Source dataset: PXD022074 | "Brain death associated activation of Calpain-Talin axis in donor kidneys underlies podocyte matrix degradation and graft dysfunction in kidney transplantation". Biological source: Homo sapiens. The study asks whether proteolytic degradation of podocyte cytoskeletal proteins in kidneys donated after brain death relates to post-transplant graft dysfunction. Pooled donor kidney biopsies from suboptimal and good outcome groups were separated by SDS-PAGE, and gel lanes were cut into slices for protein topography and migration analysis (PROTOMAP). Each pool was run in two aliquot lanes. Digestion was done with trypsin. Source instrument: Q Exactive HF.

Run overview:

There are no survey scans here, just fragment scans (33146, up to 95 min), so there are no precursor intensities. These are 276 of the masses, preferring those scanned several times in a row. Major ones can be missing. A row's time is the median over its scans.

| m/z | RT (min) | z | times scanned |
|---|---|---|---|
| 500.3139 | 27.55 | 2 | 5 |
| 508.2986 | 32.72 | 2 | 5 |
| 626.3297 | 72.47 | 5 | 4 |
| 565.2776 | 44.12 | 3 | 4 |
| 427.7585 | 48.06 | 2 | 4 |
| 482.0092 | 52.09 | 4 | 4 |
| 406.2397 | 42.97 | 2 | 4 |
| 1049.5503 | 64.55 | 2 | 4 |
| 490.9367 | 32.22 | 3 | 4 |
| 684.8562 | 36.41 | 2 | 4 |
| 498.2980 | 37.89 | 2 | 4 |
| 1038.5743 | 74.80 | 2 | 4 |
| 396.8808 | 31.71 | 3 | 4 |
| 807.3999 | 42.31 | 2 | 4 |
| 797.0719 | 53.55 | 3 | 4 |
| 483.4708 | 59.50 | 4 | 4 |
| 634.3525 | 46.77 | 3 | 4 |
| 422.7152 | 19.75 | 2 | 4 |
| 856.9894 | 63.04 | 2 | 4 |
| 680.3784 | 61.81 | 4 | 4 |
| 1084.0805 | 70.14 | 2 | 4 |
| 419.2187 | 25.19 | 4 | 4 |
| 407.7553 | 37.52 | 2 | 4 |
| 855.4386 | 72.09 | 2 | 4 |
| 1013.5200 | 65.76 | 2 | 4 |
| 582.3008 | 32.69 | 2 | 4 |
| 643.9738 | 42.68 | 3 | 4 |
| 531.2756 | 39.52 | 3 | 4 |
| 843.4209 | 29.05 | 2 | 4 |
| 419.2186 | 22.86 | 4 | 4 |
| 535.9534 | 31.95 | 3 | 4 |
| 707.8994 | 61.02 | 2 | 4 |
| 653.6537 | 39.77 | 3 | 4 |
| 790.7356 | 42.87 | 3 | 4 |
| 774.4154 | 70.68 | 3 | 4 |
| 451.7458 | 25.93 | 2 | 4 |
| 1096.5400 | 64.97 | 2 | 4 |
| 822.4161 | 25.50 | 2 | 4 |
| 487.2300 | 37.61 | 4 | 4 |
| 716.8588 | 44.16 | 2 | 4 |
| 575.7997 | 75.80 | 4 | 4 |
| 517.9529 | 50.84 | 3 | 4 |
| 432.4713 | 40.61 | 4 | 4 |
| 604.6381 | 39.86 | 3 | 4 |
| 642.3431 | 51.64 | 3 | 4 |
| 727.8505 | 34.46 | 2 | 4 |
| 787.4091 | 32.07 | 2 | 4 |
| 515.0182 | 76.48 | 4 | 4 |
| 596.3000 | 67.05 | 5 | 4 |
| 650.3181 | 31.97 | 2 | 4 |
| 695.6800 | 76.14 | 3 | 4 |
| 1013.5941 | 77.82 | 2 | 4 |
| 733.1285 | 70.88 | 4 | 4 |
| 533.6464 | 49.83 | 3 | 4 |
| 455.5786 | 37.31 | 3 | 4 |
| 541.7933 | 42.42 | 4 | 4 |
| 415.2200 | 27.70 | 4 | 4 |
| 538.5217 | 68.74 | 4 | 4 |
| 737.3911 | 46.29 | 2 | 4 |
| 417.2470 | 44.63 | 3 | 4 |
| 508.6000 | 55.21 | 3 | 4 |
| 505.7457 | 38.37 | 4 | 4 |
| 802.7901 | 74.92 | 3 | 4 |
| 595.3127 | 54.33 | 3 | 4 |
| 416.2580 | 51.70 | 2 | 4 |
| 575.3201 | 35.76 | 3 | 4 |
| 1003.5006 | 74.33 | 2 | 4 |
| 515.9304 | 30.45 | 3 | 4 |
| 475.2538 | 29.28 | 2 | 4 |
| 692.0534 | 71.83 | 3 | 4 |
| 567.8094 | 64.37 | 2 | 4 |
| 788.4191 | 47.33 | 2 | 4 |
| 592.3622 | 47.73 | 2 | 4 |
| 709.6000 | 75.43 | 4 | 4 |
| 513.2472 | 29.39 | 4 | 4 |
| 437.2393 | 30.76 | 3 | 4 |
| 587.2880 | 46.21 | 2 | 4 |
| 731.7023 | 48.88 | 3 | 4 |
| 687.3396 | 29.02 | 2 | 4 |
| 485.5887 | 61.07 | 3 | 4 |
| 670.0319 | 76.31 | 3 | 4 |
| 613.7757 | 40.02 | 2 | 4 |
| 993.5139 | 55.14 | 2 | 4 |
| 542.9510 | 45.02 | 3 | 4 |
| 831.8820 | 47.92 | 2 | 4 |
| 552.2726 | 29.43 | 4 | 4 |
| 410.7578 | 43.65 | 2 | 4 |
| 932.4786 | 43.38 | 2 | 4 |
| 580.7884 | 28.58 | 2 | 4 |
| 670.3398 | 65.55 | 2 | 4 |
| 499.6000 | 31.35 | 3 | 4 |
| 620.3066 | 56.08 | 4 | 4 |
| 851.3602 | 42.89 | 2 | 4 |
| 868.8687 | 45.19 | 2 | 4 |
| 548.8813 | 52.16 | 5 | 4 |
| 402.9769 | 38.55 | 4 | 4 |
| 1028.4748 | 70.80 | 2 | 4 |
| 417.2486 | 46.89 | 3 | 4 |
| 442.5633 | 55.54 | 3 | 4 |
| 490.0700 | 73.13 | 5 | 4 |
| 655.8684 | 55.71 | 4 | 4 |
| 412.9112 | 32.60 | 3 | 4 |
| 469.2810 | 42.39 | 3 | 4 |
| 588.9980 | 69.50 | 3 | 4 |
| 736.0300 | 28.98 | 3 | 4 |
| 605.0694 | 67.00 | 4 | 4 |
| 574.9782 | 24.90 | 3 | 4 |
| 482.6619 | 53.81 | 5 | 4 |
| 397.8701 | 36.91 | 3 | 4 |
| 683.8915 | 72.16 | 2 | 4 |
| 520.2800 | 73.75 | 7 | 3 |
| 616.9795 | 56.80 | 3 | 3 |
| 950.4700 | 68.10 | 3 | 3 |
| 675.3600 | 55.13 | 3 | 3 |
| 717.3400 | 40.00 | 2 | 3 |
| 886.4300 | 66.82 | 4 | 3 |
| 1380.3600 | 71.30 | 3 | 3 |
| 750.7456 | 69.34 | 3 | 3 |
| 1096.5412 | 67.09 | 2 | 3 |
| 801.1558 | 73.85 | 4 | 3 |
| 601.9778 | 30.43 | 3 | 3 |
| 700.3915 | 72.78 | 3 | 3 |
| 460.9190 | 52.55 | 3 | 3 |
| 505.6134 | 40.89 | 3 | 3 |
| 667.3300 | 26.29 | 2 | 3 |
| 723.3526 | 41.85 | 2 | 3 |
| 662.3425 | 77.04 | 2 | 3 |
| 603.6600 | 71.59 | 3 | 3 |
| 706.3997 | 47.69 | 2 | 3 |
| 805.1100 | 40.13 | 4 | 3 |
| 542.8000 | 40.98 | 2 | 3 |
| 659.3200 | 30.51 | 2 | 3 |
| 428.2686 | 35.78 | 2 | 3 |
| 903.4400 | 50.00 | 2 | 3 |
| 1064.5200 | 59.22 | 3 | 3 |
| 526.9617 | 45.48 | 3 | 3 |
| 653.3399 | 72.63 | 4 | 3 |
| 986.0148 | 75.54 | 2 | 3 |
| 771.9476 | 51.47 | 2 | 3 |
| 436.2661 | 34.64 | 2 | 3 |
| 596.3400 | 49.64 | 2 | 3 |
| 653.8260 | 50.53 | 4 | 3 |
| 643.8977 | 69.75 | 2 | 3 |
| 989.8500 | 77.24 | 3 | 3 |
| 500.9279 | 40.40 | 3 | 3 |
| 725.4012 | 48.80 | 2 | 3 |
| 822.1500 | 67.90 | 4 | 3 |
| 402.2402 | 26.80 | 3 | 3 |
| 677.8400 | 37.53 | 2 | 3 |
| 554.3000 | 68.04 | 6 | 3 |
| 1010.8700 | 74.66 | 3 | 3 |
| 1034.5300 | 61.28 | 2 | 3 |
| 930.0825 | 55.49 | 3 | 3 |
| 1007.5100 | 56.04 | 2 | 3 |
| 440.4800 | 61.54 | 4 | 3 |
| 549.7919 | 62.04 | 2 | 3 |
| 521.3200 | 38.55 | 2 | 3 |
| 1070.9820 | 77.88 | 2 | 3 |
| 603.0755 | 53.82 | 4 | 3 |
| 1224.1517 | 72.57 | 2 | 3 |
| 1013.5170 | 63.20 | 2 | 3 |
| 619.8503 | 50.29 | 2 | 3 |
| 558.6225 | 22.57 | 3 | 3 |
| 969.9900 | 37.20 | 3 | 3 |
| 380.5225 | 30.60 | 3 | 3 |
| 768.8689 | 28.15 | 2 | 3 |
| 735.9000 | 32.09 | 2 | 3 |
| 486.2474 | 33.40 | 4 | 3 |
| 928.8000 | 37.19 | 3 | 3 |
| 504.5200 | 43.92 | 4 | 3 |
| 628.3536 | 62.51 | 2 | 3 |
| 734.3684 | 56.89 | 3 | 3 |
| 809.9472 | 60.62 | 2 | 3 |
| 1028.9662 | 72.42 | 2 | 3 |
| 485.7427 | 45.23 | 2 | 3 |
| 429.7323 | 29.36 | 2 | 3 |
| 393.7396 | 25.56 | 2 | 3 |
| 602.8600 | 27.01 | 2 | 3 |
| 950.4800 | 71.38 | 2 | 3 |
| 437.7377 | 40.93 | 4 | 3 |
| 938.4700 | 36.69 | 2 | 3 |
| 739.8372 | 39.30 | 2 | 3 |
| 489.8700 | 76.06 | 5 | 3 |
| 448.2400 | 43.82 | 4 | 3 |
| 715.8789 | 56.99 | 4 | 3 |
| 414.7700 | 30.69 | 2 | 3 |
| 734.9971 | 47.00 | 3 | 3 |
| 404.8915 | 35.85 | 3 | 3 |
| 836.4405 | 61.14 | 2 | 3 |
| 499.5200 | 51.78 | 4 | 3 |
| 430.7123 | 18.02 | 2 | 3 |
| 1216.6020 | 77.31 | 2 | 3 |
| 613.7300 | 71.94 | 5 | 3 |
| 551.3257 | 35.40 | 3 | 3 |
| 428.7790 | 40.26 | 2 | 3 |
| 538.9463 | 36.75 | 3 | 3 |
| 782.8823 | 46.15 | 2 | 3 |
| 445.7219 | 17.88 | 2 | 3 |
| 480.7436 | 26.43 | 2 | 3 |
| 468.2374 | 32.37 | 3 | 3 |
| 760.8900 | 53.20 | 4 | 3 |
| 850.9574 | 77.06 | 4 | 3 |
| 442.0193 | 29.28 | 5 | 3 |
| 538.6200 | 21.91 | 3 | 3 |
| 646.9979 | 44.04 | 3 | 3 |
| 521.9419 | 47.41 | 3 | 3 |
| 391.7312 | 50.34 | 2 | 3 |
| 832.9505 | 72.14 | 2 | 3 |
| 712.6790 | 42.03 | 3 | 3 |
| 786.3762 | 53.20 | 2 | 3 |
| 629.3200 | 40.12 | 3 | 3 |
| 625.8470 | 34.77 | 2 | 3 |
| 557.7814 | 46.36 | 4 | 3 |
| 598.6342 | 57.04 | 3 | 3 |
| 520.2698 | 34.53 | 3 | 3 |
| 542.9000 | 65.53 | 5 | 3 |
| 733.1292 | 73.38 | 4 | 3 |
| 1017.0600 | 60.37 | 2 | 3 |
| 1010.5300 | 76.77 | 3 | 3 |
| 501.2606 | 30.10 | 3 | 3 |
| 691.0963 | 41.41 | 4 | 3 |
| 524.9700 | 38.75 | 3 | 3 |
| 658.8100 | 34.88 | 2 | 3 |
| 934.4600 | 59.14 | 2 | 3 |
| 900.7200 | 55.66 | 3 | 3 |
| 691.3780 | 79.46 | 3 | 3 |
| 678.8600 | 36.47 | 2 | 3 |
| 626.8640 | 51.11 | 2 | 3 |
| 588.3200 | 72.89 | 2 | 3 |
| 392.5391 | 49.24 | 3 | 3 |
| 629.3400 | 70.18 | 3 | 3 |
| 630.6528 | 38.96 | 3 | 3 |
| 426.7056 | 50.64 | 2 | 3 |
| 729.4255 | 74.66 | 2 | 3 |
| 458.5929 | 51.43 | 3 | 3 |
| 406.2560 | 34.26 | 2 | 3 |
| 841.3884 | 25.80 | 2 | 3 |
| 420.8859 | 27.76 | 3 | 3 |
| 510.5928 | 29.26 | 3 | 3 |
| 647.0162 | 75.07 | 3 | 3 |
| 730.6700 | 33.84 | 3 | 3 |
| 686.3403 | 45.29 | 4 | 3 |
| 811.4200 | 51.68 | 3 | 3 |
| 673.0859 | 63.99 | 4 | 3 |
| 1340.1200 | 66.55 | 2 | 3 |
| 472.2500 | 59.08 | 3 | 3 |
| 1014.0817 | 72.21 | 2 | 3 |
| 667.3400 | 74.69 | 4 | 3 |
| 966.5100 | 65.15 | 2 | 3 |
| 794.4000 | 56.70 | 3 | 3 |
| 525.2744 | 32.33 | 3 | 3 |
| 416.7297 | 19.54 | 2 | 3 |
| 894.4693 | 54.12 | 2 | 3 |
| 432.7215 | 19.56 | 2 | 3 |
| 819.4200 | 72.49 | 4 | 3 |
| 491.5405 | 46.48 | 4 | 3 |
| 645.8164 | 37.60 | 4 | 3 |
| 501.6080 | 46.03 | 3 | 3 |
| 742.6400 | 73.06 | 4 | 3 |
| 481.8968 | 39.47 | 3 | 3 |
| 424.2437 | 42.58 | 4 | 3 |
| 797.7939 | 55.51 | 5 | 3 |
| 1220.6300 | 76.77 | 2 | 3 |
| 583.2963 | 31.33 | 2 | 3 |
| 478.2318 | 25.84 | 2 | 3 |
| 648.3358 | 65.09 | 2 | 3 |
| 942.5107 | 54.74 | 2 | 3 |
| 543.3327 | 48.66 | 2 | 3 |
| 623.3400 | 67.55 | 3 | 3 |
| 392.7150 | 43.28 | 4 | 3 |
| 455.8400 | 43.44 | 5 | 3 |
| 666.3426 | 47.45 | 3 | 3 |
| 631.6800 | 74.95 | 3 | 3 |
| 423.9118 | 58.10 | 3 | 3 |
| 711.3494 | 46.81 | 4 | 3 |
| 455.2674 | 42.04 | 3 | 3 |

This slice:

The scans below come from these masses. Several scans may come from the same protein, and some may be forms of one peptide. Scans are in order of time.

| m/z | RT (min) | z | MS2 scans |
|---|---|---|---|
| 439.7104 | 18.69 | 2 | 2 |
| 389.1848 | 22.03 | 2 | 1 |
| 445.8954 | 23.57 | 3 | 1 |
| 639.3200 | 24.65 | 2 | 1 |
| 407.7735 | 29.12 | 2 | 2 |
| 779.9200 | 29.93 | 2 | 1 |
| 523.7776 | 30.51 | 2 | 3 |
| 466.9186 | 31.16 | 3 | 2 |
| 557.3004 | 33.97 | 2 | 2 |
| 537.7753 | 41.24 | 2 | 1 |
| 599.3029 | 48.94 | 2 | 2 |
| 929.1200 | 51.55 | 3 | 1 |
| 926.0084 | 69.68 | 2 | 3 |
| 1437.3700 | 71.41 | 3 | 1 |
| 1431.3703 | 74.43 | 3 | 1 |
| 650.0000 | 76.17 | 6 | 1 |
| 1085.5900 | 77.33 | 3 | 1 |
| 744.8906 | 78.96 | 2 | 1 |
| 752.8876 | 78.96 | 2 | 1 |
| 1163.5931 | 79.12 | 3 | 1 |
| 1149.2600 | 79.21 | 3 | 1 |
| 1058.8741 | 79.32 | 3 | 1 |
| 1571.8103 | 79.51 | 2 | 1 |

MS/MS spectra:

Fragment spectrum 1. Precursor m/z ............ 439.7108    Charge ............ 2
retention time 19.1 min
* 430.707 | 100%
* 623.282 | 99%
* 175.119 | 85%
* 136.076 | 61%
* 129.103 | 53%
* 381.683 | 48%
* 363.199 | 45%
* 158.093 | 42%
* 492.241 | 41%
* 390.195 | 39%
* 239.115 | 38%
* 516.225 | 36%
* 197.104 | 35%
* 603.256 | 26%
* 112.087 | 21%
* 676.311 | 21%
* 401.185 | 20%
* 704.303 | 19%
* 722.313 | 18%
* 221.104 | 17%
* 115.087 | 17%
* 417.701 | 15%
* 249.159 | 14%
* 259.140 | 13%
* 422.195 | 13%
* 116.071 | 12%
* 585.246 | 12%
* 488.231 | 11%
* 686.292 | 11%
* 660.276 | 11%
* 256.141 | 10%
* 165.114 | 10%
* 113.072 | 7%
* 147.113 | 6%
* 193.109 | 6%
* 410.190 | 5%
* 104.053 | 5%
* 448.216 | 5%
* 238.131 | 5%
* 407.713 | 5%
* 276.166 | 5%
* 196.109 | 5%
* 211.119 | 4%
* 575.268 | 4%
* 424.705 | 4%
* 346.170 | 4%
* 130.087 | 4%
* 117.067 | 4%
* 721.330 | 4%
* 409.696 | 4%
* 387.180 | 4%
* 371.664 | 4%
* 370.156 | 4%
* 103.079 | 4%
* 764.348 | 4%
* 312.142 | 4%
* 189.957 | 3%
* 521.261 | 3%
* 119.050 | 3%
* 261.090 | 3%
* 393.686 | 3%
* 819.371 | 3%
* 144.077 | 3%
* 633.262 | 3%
Leading candidate: (ac)-GRMESTR
Confidence: highly likely
Source protein: Glutathione S-transferase A1 (GSTA1, P08263)
What each peak is: immonium M 104.053 | immonium R-NH3 112.087 | y1-NH3 158.093 | y1 175.119 | b2-H2O 238.131 | b2-NH3 239.115 | b2 256.141 | y2-NH3 259.140 | internal ME 261.090 | y2 276.166 | y5++ 312.142 | y3-NH3 346.170 | y3 363.199 | b3-NH3 370.156 | y6-NH3++ 381.683 | b3 387.180 | y6++ 390.195 | precursor-H2O++ 430.707 | a4 488.231 | y4 492.241 | b4 516.225 | b5-H2O 585.246 | b5 603.256 | y5 623.282 | a6 676.311 | b6-H2O 686.292 | b6 704.303

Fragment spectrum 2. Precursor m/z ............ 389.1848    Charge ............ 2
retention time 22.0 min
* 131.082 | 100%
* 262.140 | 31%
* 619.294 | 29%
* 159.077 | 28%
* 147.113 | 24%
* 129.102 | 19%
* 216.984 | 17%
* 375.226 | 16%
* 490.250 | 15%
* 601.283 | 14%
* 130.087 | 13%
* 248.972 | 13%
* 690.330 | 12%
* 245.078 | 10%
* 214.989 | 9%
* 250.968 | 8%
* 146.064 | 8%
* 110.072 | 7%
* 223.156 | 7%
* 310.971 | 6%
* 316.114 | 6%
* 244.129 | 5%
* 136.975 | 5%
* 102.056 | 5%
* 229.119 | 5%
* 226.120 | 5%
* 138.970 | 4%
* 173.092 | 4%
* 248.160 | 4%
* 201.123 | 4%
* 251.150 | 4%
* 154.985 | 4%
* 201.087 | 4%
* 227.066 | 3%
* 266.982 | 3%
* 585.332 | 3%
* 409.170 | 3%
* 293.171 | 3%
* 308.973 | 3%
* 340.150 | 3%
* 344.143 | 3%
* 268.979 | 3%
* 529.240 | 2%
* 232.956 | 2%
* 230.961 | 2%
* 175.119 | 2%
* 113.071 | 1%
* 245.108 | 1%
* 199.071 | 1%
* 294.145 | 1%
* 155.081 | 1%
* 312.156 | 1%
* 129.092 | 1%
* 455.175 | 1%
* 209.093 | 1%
Leading candidate: SAEDLDK
Confidence: almost certain
Source protein: Glutathione S-transferase A1 (GSTA1, P08263) (or a close relative)
What each peak is: immonium E 102.056 | y1-H2O 129.102 | y1-NH3 130.087 | a2 131.082 | y1 147.113 | b2 159.077 | internal AE-CO 173.092 | internal AE 201.087 | internal DL-CO 201.123 | internal ED-H2O 227.066 | internal DL 229.119 | y2-H2O 244.129 | internal ED 245.078 | y2 262.140 | internal AED 316.114 | internal DLD 344.143 | y3 375.226 | y4 490.250 | y5-H2O 601.283 | y5 619.294 | y6 690.330

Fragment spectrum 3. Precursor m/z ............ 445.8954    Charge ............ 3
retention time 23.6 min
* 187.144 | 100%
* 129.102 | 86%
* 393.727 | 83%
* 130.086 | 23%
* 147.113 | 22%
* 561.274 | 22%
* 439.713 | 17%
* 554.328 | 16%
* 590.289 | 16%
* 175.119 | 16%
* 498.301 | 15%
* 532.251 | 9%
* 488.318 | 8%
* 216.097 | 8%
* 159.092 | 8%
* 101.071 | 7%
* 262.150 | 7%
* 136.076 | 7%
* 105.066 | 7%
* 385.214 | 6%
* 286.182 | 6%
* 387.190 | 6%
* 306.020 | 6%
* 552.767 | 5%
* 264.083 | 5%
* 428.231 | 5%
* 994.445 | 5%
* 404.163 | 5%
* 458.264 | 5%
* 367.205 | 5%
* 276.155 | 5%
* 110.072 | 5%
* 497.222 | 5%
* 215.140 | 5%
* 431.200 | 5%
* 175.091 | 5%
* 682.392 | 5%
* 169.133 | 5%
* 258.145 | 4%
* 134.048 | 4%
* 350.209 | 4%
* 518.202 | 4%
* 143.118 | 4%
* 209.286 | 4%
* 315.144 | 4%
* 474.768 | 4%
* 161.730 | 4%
Leading candidate: TIKDC(cam)KWQEK
Confidence: almost certain
Source protein: Protein LSM12 (LSM12, Q3MHD2)
What each peak is: immonium Q 101.071 | y1-H2O 129.102 | y1-NH3 130.086 | y1 147.113 | immonium W 159.092 | a2 187.144 | b2 215.140 | y2-H2O 258.145 | y2 276.155 | internal WQ 315.144 | y3-NH3 387.190 | internal KDC(cam) 404.163 | y6-NH3++ 431.200 | y6++ 439.713 | b4 458.264 | y7++ 497.222 | internal KDC(cam)K 532.251 | y8-NH3++ 552.767 | y8++ 561.274 | y4 590.289

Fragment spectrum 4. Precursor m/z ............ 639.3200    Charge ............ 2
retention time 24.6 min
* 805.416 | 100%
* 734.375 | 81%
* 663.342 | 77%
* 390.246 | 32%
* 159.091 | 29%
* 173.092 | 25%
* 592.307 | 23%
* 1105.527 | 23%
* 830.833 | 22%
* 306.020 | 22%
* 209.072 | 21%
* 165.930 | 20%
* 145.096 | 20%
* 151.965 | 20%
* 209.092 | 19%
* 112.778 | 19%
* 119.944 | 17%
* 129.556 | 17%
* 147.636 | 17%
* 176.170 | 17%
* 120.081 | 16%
Leading candidate: TAGGWAAASDSRK
Confidence: highly likely
Source protein: Glutathione hydrolase 1 proenzyme (GGT1, P19440) (or a close relative)
What each peak is: a2 145.096 | immonium W 159.091 | b2 173.092 | y3 390.246 | y5 592.307 | y6 663.342 | y7 734.375 | y8 805.416

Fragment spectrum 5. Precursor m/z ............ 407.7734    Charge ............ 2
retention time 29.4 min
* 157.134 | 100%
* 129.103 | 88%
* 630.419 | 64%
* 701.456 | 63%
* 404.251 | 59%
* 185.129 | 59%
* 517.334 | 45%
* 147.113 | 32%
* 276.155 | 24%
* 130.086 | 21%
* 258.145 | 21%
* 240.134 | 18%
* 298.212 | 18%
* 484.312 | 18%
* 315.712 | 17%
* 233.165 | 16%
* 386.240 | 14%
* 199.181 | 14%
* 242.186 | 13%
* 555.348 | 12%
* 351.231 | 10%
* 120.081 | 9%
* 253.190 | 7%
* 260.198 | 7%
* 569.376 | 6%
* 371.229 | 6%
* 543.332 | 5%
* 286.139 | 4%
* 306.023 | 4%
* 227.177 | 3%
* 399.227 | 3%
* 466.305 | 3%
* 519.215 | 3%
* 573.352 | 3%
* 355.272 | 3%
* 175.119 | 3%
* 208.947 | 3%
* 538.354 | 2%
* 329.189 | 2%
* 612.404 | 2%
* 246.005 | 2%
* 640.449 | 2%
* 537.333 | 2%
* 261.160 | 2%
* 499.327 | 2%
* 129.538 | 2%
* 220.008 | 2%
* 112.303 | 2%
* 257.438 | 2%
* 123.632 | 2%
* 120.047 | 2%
Leading candidate: LALIKEK
Confidence: about even
Other candidates: IALIKEK [about even]
Source protein: Glutathione S-transferase A1 (GSTA1, P08263) (or a close relative)
What each peak is (best match): y1-H2O 129.103 | y1-NH3 130.086 | y1 147.113 | a2 157.134 | b2 185.129 | internal LI-CO 199.181 | internal LI 227.177 | internal IK 242.186 | y2-H2O 258.145 | y2 276.155 | b3 298.212 | y5++ 315.712 | y6++ 351.231 | internal LIK 355.272 | internal IKE 371.229 | y3-H2O 386.240 | y3 404.251 | internal LIKE 484.312 | y4-H2O 499.327 | y4 517.334 | y5-H2O 612.404 | y5 630.419 | y6 701.456

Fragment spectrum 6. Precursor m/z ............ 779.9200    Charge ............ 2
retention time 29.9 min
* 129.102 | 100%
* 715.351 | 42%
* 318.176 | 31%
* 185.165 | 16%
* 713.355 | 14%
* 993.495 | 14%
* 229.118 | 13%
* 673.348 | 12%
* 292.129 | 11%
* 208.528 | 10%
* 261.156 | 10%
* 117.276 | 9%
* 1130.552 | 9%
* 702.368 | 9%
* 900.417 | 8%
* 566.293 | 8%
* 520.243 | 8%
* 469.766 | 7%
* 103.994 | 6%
Leading candidate: VLKSHGQDYLVGNK via the M+1 peak
Confidence: highly likely
Source protein: Glutathione S-transferase A1 (GSTA1, P08263) (or a close relative)
What each peak is: y1-H2O 129.102 | a2 185.165 | y2 261.156 | y3 318.176 | internal QDYL 520.243 | y12++ 673.348 | y9 993.495 | y10 1130.552

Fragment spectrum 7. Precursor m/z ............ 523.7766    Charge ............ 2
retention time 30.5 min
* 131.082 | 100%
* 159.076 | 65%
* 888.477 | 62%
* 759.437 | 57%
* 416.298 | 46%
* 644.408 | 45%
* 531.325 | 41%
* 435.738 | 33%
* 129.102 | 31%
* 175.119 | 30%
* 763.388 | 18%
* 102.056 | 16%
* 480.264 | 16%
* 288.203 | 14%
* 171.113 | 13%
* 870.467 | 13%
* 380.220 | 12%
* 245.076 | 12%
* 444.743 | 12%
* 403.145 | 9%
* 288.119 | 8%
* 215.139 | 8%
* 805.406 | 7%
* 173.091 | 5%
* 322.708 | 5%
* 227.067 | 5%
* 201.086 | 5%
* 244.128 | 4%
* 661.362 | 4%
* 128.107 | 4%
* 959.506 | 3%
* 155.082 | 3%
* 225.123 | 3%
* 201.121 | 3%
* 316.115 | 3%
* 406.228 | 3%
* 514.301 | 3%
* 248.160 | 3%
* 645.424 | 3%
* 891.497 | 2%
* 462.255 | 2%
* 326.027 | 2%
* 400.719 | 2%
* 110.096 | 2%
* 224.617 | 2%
Relative to scan 2, the neutral mass is about 269.18 Da heavier. The peaks in common include scan 2's b2. Moved by the same mass: scan 2's y1 to 416.298 (y3 here), y2 to 531.325 (y4 here), y3 to 644.408 (y5 here), y4 to 759.437 (y6 here), y5 to 888.477 (y7 here).
Leading candidate: SAEDLDKLR
Confidence: almost certain
Source protein: Glutathione S-transferase A1 (GSTA1, P08263) (or a close relative)
What each peak is: immonium E 102.056 | a2 131.082 | b2 159.076 | internal AE-CO 173.091 | y1 175.119 | internal AE 201.086 | internal ED-H2O 227.067 | internal DK 244.128 | internal ED 245.076 | b3 288.119 | y2 288.203 | internal AED 316.115 | y5++ 322.708 | y6++ 380.220 | b4 403.145 | y3 416.298 | y7-H2O++ 435.738 | y7++ 444.743 | y8++ 480.264 | y4-NH3 514.301 | y4 531.325 | y5 644.408 | y6 759.437 | y7-H2O 870.467 | y7 888.477 | y8 959.506

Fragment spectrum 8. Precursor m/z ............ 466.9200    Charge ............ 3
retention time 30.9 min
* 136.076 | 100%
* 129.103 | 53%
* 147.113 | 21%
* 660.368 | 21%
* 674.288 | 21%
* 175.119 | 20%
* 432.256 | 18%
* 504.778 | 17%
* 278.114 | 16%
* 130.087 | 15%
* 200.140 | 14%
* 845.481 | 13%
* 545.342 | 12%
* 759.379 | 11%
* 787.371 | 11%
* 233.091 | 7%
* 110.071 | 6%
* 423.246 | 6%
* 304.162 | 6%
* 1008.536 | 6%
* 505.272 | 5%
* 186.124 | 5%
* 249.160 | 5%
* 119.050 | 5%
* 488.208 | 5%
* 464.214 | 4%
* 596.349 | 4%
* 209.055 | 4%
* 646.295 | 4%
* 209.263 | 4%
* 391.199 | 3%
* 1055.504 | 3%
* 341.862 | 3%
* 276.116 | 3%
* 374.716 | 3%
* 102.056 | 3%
Leading candidate: YNLYGKDIKER
Confidence: almost certain
Source protein: Glutathione S-transferase A1 (GSTA1, P08263) (or a close relative)
What each peak is: immonium E 102.056 | immonium Y 136.076 | y1 175.119 | internal GK 186.124 | b2 278.114 | y2 304.162 | b3 391.199 | y7++ 423.246 | y3 432.256 | internal YGKD 464.214 | y8++ 504.778 | y4 545.342 | y5 660.368 | y7 845.481

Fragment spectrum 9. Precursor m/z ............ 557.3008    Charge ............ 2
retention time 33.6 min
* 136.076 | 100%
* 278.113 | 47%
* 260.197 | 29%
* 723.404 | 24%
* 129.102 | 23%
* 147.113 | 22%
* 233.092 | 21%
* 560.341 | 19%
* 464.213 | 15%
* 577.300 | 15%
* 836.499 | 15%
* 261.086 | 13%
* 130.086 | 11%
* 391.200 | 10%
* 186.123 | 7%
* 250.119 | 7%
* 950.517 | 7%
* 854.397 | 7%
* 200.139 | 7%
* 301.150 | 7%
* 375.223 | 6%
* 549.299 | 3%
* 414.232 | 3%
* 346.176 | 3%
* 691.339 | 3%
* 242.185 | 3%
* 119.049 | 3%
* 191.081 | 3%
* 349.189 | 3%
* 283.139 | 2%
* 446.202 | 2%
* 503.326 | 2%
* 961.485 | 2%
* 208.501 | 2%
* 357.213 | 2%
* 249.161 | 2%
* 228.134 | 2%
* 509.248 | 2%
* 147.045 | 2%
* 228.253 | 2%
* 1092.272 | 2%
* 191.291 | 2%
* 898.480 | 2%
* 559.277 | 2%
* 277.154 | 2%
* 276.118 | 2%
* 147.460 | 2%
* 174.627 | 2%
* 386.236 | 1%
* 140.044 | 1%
Against scan 8, the neutral mass is about 285.15 Da lighter. Shared peaks include scan 8's b2 and b3. Shifted by that mass: that scan's y4 to 260.197 (y2 here), y5 to 375.223 (y3 here), y7 to 560.341 (y5 here).
Leading candidate: YNLYGKDIK
Confidence: almost certain
Source protein: Glutathione S-transferase A1 (GSTA1, P08263) (or a close relative)
What each peak is: y1-H2O 129.102 | y1-NH3 130.086 | immonium Y 136.076 | y1 147.113 | internal GK 186.123 | internal NL-CO 200.139 | internal NL 228.134 | y2-H2O 242.185 | internal LY-CO 249.161 | a2 250.119 | y2 260.197 | b2-NH3 261.086 | internal LY 277.154 | b2 278.113 | internal GKD 301.150 | internal YGK 349.189 | y3-H2O 357.213 | y3 375.223 | b3 391.200 | internal GKDI 414.232 | internal YGKD 464.213 | y5 560.341 | y6 723.404 | b7 854.397

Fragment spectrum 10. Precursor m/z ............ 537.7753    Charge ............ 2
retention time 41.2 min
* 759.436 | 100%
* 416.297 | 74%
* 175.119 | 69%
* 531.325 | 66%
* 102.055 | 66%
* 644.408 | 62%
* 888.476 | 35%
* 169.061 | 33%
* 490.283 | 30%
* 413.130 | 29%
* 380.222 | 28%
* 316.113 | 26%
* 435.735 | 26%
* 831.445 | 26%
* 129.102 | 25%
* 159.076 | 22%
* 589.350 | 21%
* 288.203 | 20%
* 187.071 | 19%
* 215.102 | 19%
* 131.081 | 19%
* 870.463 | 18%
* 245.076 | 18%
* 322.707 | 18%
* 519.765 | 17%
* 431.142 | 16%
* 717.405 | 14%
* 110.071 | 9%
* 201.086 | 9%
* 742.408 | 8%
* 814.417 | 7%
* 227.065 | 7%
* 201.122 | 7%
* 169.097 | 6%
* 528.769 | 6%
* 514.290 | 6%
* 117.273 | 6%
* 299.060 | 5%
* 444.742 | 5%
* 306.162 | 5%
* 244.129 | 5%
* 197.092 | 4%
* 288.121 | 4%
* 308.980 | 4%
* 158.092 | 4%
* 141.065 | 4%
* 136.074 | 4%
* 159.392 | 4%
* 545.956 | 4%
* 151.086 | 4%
Against scan 7, this peptide measures about 28.00 Da heavier. Recurring here: scan 7's y3, y4, y5, y5++, y6, y6++, y7 and y7++. Moved by the same mass: that scan's b2 to 187.071, b3 to 316.113, b4 to 431.142.
Leading candidate: (fo)-SAEDLDKLR
Confidence: more likely than not
Other candidates: S(fo)AEDLDKLR [less likely]
Source protein: Glutathione S-transferase A1 (GSTA1, P08263) (or a close relative)
What each peak is (best match): immonium E 102.055 | y1-NH3 158.092 | a2 159.076 | b2-H2O 169.061 | y1 175.119 | b2 187.071 | internal AE 201.086 | internal ED-H2O 227.065 | internal DK 244.129 | internal ED 245.076 | a3 288.121 | y2 288.203 | b3 316.113 | y5++ 322.707 | y6++ 380.222 | b4-H2O 413.130 | y3 416.297 | b4 431.142 | y7-H2O++ 435.735 | y7++ 444.742 | precursor-H2O++ 528.769 | y4 531.325 | y5 644.408 | y6-NH3 742.408 | y6 759.436 | y7-H2O 870.463 | y7 888.476

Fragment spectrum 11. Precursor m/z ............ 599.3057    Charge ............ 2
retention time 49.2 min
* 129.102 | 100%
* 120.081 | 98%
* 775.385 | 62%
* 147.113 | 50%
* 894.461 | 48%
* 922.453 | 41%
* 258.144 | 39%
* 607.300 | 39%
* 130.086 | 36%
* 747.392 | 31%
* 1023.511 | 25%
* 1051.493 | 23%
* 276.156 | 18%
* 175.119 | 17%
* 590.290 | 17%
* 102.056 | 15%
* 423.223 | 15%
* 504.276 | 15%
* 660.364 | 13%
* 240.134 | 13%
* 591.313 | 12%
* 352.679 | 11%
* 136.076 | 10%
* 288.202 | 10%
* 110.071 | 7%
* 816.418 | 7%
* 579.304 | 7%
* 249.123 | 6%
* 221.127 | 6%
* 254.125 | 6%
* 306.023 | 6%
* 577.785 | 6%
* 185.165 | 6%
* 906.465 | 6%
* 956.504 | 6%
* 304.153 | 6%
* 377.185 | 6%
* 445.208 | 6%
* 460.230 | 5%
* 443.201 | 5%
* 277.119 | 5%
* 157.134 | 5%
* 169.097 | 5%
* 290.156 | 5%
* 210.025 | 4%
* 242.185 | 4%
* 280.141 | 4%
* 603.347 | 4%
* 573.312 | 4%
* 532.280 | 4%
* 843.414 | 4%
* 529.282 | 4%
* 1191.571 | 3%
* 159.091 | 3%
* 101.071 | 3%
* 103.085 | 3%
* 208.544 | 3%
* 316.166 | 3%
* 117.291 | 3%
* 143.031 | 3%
Leading candidate: (+26)-NRYFPAFEK
Confidence: highly likely
Source protein: Glutathione S-transferase A1 (GSTA1, P08263) (or a close relative)
What each peak is: immonium E 102.056 | immonium F 120.081 | y1-H2O 129.102 | y1-NH3 130.086 | immonium Y 136.076 | y1 147.113 | internal PA 169.097 | internal FE-CO 249.123 | y2-H2O 258.144 | y2 276.156 | internal FE 277.119 | b2-NH3 280.141 | b4++ 304.153 | internal FPA 316.166 | b5++ 352.679 | y3 423.223 | b3-NH3 443.201 | internal PAFE 445.208 | b3 460.230 | y8++ 529.282 | a4 579.304 | y5 591.313 | b4 607.300 | a6 747.392 | b6 775.385 | a7 894.461 | b7 922.453 | a8 1023.511 | b8 1051.493

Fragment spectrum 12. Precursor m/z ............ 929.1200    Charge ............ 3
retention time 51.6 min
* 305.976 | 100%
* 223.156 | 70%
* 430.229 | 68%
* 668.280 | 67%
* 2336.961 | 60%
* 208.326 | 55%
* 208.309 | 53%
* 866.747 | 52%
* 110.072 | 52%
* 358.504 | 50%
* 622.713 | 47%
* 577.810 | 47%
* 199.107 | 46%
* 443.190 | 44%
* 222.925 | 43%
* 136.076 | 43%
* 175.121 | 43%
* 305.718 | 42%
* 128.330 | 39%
Leading candidate: no confident match

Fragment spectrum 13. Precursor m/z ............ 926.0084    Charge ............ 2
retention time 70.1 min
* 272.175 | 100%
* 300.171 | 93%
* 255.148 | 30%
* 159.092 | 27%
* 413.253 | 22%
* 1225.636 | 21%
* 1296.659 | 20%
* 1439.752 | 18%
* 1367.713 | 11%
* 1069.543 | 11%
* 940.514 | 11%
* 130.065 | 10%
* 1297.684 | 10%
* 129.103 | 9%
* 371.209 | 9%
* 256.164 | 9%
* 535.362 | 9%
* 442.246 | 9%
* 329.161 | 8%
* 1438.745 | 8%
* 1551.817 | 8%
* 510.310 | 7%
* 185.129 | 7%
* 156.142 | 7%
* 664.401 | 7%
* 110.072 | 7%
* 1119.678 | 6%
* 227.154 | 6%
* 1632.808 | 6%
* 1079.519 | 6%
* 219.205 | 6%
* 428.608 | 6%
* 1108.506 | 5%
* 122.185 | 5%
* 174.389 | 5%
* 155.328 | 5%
Leading candidate: WLLAAAGVEFEEKFIK
Confidence: almost certain
Source protein: Glutathione S-transferase A1 (GSTA1, P08263) (or a close relative)
What each peak is: y1-H2O 129.103 | immonium W 159.092 | internal LA 185.129 | internal LAA 256.164 | a2 272.175 | b2 300.171 | b3 413.253 | y4 535.362 | y5 664.401 | y7 940.514 | y8 1069.543 | y10 1225.636 | y11 1296.659 | y12 1367.713 | y13 1438.745 | y14 1551.817

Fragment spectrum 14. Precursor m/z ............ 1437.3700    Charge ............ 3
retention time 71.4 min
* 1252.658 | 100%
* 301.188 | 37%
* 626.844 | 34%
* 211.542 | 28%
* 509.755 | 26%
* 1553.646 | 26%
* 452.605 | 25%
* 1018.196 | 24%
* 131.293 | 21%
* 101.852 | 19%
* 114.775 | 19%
Leading candidate: VRSPVSGILFNNEM(ox)DDFSSPSITNEFGVPPSPANFIQPGK via the M+2 peak
Confidence: less likely
Other candidates: VRSPVSGILFNNEM(ox)DDFSSPSITN(deam)EFGVPPSPANFIQPGK via the M+1 peak [less likely]; VRSPVSGILFNN(deam)EM(ox)DDFSSPSITNEFGVPPSPANFIQPGK via the M+1 peak [less likely]; VRSPVSGILFN(deam)NEM(ox)DDFSSPSITNEFGVPPSPANFIQPGK via the M+1 peak [less likely]
Source protein: Glutathione hydrolase 1 proenzyme (GGT1, P19440), if the peptide is right
What each peak is (best match): y3 301.188 | y12++ 626.844 | y12 1252.658

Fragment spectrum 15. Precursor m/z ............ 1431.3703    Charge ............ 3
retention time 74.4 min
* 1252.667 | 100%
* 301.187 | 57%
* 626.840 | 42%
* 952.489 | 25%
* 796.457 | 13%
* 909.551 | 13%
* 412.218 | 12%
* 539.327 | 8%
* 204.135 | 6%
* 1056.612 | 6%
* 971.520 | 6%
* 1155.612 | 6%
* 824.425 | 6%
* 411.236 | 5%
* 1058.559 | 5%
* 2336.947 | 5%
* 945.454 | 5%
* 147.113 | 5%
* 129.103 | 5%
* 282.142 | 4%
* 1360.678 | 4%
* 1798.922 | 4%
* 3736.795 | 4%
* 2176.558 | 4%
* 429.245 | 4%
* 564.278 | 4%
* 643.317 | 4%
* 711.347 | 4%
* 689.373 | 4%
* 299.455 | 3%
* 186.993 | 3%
Leading candidate: VRSPVSGILFNNEMDDFSSPSITNEFGVPPSPANFIQPGK
Confidence: highly likely
Source protein: Glutathione hydrolase 1 proenzyme (GGT1, P19440)
What each peak is: y1-H2O 129.103 | y1 147.113 | y2 204.135 | internal PPS 282.142 | y3 301.187 | y4-H2O 411.236 | y4-NH3 412.218 | y4 429.245 | b5 539.327 | internal PPSPAN 564.278 | y12++ 626.840 | b8 796.457 | b9 909.551 | y9 971.520 | b10 1056.612 | y10 1058.559 | y11 1155.612 | y12 1252.667 | y17 1798.922 | y35-NH3 3736.795

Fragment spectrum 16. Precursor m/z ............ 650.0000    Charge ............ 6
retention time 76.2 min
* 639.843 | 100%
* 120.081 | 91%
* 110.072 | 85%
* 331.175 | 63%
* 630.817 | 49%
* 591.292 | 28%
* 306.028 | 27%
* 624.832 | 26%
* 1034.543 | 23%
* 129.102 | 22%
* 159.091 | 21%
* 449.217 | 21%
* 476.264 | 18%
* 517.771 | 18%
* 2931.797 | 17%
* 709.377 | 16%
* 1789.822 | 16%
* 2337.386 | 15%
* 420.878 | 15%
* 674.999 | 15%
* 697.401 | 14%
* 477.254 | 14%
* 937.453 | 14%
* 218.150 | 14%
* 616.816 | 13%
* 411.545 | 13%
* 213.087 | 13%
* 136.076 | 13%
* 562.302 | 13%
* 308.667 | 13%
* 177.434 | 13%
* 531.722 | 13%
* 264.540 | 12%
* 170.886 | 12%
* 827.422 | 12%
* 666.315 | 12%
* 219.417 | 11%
Leading candidate: HKEFFSLFSHIVLGDDPEVQHGKPDPDIFLAC(cam)AK via the M+1 peak
Confidence: about even
Source protein: Pseudouridine-5'-phosphatase (PUDP, Q08623), if the peptide is right
What each peak is: immonium H 110.072 | immonium F 120.081 | y1-H2O 129.102 | y2 218.150 | b10+++ 420.878 | y4 449.217 | y9++ 517.771 | y5 562.302 | internal PEVQH 591.292 | b10++ 630.817 | y6 709.377 | y9 1034.543

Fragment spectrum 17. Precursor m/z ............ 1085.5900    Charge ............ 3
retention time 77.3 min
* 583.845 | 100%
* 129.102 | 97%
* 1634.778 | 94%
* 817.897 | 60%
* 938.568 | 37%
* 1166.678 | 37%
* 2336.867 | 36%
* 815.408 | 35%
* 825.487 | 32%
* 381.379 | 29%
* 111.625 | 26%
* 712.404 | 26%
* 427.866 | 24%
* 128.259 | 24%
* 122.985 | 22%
Leading candidate: KALEAAQIIIDVLQLPMSKEELVEESQTK via the M+1 peak
Confidence: about even
Other candidates: KALEAAQIIIDVLQ(deam)LPMSKEELVEESQTK [less likely]
Source protein: Pseudouridine-5'-phosphatase (PUDP, Q08623), if the peptide is right
What each peak is (best match): y1-H2O 129.102 | b11++ 583.845 | b7 712.404 | y14++ 817.897 | b8 825.487 | b9 938.568 | b11 1166.678 | y14 1634.778

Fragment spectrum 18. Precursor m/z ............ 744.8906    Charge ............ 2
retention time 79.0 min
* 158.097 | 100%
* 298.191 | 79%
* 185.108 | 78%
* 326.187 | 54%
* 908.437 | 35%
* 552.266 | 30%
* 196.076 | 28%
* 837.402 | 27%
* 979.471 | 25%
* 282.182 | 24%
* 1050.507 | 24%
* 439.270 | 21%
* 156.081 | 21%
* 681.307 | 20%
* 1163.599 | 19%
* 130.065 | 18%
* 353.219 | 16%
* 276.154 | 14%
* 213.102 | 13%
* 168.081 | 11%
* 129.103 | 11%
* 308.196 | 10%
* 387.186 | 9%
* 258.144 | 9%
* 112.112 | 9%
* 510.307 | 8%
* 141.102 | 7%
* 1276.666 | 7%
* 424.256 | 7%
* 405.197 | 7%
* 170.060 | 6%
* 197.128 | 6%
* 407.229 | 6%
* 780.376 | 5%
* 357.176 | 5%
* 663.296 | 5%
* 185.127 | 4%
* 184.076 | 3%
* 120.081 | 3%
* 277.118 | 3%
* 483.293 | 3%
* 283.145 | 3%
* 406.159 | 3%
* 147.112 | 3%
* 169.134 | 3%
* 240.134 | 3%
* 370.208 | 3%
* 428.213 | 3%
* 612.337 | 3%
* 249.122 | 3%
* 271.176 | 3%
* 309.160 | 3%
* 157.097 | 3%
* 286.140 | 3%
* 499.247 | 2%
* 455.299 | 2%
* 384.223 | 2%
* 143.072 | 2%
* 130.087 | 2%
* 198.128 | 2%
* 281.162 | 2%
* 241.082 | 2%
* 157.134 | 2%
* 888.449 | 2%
Leading candidate: (+26)-WLLAAAGVEFEEK
Confidence: highly likely
Source protein: Glutathione S-transferase A1 (GSTA1, P08263) (or a close relative)
What each peak is: immonium F 120.081 | y1-H2O 129.103 | y1-NH3 130.087 | y1 147.112 | internal GV 157.097 | internal LA-CO 157.134 | a1 185.108 | internal LA 185.127 | b1 213.102 | internal EF-CO 249.122 | y2-H2O 258.144 | y2 276.154 | internal EF 277.118 | internal GVE 286.140 | a2 298.191 | b2 326.187 | internal AGVE 357.176 | y3-H2O 387.186 | y3 405.197 | internal EFE 406.159 | b3 439.270 | b4 510.307 | y4 552.266 | y5-H2O 663.296 | y5 681.307 | y6 780.376 | y7 837.402 | y8 908.437 | y9 979.471 | y10 1050.507 | y11 1163.599 | y12 1276.666

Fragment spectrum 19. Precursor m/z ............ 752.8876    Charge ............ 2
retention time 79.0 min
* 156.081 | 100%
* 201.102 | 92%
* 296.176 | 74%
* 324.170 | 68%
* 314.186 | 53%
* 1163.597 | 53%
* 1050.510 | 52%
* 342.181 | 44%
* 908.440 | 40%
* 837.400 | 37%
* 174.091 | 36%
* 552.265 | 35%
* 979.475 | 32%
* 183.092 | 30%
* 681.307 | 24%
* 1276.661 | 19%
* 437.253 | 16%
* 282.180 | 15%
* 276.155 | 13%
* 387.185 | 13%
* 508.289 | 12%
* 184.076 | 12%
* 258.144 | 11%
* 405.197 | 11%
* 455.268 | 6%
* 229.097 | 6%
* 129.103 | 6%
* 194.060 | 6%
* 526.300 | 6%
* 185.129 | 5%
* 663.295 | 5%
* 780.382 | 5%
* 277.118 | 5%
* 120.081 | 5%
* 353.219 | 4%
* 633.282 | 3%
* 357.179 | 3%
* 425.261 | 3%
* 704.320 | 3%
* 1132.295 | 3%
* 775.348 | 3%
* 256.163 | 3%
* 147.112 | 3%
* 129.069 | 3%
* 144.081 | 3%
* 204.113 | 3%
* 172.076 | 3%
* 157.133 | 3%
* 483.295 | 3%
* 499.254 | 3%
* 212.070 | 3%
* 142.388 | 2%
Relative to scan 18, this peptide measures about 15.99 Da heavier. Recurring here: that scan's y5, y6, y7, y8, y9, y10, y11 and y12. Moved by the same mass: scan 18's b1 to 229.097, b2 to 342.181, b3 to 455.268, b4 to 526.300.
Leading candidate: (ac)-WLLAAAGVEFEEK
Confidence: highly likely
Source protein: Glutathione S-transferase A1 (GSTA1, P08263) (or a close relative)
What each peak is: immonium F 120.081 | y1-H2O 129.103 | y1 147.112 | internal LA-CO 157.133 | internal LA 185.129 | a1 201.102 | b1 229.097 | internal LAA 256.163 | y2-H2O 258.144 | y2 276.155 | internal EF 277.118 | a2 314.186 | b2-H2O 324.170 | b2 342.181 | internal AGVE 357.179 | y3-H2O 387.185 | y3 405.197 | b3-H2O 437.253 | b3 455.268 | b4-H2O 508.289 | b4 526.300 | y4 552.265 | y5-H2O 663.295 | y5 681.307 | y6 780.382 | y7 837.400 | y8 908.440 | y9 979.475 | y10 1050.510 | y11 1163.597 | y12 1276.661

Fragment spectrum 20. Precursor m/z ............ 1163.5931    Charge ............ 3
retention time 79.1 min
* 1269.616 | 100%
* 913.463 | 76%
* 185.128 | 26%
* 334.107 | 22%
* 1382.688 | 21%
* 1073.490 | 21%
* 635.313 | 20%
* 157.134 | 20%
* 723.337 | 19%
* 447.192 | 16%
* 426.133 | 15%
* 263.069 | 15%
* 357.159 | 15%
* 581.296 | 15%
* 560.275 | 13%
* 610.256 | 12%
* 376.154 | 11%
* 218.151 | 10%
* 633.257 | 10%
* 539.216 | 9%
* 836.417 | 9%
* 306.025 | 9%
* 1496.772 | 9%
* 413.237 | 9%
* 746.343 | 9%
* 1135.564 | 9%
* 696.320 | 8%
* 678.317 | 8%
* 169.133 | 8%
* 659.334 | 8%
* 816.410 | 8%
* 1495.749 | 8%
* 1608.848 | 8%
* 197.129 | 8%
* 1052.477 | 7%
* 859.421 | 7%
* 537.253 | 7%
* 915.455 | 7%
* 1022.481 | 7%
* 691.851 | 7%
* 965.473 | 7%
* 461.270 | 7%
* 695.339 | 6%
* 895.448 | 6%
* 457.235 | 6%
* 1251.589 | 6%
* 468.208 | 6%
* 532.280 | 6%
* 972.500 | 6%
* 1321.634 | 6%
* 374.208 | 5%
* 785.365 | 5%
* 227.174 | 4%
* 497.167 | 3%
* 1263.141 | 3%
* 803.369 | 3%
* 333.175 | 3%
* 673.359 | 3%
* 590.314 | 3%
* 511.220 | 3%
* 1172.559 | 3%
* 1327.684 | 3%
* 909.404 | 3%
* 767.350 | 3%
Leading candidate: ALIDM(ox)YIEGIADLGEM(ox)ILLLPVC(cam)PPEEKDAK
Confidence: almost certain
Source protein: Glutathione S-transferase A1 (GSTA1, P08263)
What each peak is: a2 157.134 | internal PV-CO 169.133 | b2 185.128 | internal PV 197.129 | y2 218.151 | internal LI 227.174 | internal DM(ox) 263.069 | y3 333.175 | internal GEM(ox) 334.107 | internal PVC(cam) 357.159 | internal M(ox)IL 374.208 | internal IDM(ox) 376.154 | b4 413.237 | internal DM(ox)Y 426.133 | internal LGEM(ox) 447.192 | y8++ 457.235 | y4 461.270 | a5 532.280 | y9++ 537.253 | internal IDM(ox)Y 539.216 | b5 560.275 | internal PPEEK 581.296 | y5 590.314 | y11++ 635.313 | b6-CH4SO 659.334 | y12++ 691.851 | a6 695.339 | internal PPEEKD 696.320 | b6 723.337 | y7 816.410 | b7 836.417 | y8-H2O 895.448 | y8 913.463 | b8 965.473 | b9 1022.481 | y9 1073.490 | b10 1135.564 | y10 1172.559 | y11-H2O 1251.589 | y11 1269.616 | b12 1321.634 | y12 1382.688 | y14 1608.848

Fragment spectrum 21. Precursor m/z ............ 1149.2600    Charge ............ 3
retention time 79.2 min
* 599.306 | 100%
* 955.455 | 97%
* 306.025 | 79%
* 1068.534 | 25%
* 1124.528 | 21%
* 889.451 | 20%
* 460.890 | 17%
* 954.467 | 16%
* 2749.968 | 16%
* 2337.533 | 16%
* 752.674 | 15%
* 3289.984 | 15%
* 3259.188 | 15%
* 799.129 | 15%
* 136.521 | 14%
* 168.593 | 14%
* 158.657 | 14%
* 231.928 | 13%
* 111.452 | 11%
Leading candidate: ERALIDM(ox)YIEGIADLGEMILLLPVC(cam)PPEEK via the M+2 peak
Confidence: less likely
Other candidates: ERALIDMYIEGIADLGEM(ox)ILLLPVC(cam)PPEEK via the M+2 peak [less likely]
Source protein: Glutathione S-transferase A1 (GSTA1, P08263), if the peptide is right
What each peak is (best match): y5 599.306 | y8 955.455 | y9 1068.534

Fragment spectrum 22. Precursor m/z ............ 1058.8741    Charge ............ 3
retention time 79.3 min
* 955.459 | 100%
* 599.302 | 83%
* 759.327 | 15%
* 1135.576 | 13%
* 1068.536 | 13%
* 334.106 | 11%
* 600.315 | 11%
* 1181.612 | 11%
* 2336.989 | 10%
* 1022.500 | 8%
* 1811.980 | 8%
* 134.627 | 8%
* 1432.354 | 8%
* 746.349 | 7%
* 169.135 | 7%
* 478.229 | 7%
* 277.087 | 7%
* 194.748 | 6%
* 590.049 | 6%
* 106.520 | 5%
Compared with scan 20, this peptide measures about 314.16 Da lighter. The peaks in common include that scan's b9 and b10. Shifted by that mass, divided by the ion's charge: that scan's y8 to 599.302 (y5 here), y9 to 759.327 (y6 here), y11 to 955.459 (y8 here), y11++ to 478.229 (y8++ here), y12 to 1068.536 (y9 here).
Leading candidate: ALIDM(ox)YIEGIADLGEM(ox)ILLLPVC(cam)PPEEK
Confidence: highly likely
Source protein: Glutathione S-transferase A1 (GSTA1, P08263)
What each peak is: internal EM(ox) 277.087 | internal GEM(ox) 334.106 | y8++ 478.229 | y5 599.302 | y6 759.327 | y8 955.459 | b9 1022.500 | y9 1068.536 | b10 1135.576 | y10 1181.612

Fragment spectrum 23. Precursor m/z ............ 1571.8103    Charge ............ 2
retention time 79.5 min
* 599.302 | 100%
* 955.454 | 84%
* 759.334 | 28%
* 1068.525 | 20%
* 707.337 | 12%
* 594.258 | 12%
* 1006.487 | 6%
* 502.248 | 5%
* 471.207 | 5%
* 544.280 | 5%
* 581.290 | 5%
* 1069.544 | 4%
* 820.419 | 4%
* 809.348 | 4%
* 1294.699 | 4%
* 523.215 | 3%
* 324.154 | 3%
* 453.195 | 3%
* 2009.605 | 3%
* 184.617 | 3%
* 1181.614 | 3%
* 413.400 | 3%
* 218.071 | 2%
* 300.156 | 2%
Relative to scan 22, the neutral mass is about 31.99 Da lighter. Shared peaks include that scan's y5, y6, y8, y9 and y10.
Leading candidate: ALIDMYIEGIADLGEMILLLPVC(cam)PPEEK
Confidence: highly likely
Source protein: Glutathione S-transferase A1 (GSTA1, P08263)
What each peak is: internal IEG 300.156 | internal PPE 324.154 | internal PPEE 453.195 | y4 502.248 | internal IDMY 523.215 | b5 544.280 | y5-H2O 581.290 | y5 599.302 | b6 707.337 | y6 759.334 | b7 820.419 | y8 955.454 | b9 1006.487 | y9 1068.525 | y10 1181.614 | y11 1294.699

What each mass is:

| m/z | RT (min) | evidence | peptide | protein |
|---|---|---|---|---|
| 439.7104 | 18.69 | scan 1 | (ac)-GRMESTR | GSTA1 |
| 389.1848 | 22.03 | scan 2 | SAEDLDK | GSTA1 (or a close relative) |
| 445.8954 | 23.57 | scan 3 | TIKDC(cam)KWQEK | LSM12 |
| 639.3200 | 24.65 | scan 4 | TAGGWAAASDSRK | GGT1 (or a close relative) |
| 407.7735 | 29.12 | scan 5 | LALIKEK (I or L uncertain) | GSTA1 (or a close relative) |
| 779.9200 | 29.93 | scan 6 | VLKSHGQDYLVGNK via the M+1 peak | GSTA1 (or a close relative) |
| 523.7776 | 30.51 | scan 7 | SAEDLDKLR | GSTA1 (or a close relative) |
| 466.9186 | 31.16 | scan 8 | YNLYGKDIKER | GSTA1 (or a close relative) |
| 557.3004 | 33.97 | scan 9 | YNLYGKDIK | GSTA1 (or a close relative) |
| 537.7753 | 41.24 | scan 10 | (fo)-SAEDLDKLR (site uncertain) | GSTA1 (or a close relative) |
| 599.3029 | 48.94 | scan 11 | (+26)-NRYFPAFEK | GSTA1 (or a close relative) |
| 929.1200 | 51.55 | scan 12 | unknown | - |
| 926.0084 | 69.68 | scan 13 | WLLAAAGVEFEEKFIK | GSTA1 (or a close relative) |
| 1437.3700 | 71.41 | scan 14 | VRSPVSGILFNNEM(ox)DDFSSPSITNEFGVPPSPANFIQPGK via the M+2 peak (only a guess) | GGT1, if the peptide is right |
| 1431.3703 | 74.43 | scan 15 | VRSPVSGILFNNEMDDFSSPSITNEFGVPPSPANFIQPGK | GGT1 |
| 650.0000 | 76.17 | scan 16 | HKEFFSLFSHIVLGDDPEVQHGKPDPDIFLAC(cam)AK via the M+1 peak (uncertain) | PUDP, if the peptide is right |
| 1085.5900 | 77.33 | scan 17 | KALEAAQIIIDVLQLPMSKEELVEESQTK via the M+1 peak (uncertain) | PUDP, if the peptide is right |
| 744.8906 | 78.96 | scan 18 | (+26)-WLLAAAGVEFEEK | GSTA1 (or a close relative) |
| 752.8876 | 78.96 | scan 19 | (ac)-WLLAAAGVEFEEK | GSTA1 (or a close relative) |
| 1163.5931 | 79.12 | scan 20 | ALIDM(ox)YIEGIADLGEM(ox)ILLLPVC(cam)PPEEKDAK | GSTA1 |
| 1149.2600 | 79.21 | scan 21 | ERALIDM(ox)YIEGIADLGEMILLLPVC(cam)PPEEK via the M+2 peak (only a guess) | GSTA1, if the peptide is right |
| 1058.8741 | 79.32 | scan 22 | ALIDM(ox)YIEGIADLGEM(ox)ILLLPVC(cam)PPEEK | GSTA1 |
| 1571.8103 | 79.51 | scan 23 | ALIDMYIEGIADLGEMILLLPVC(cam)PPEEK | GSTA1 |

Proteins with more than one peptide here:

- Scans 1, 2, 5, 6, 7, 8, 9, 10, 11, 13, 18, 19, 20, 22 and 23: 12 peptides of Glutathione S-transferase A1 (GSTA1, P08263). These scans cover residues 14-45, 79-127 and 130-152 of its 222 residues. 9 of the peptides could also come from a close relative. Scan 21 may belong here too.
- Scans 4 and 15: 2 peptides of Glutathione hydrolase 1 proenzyme (GGT1, P19440). These scans cover residues 408-447 and 550-562 of its 569 residues. 1 of the peptides could also come from a close relative. Scan 14 may belong here too.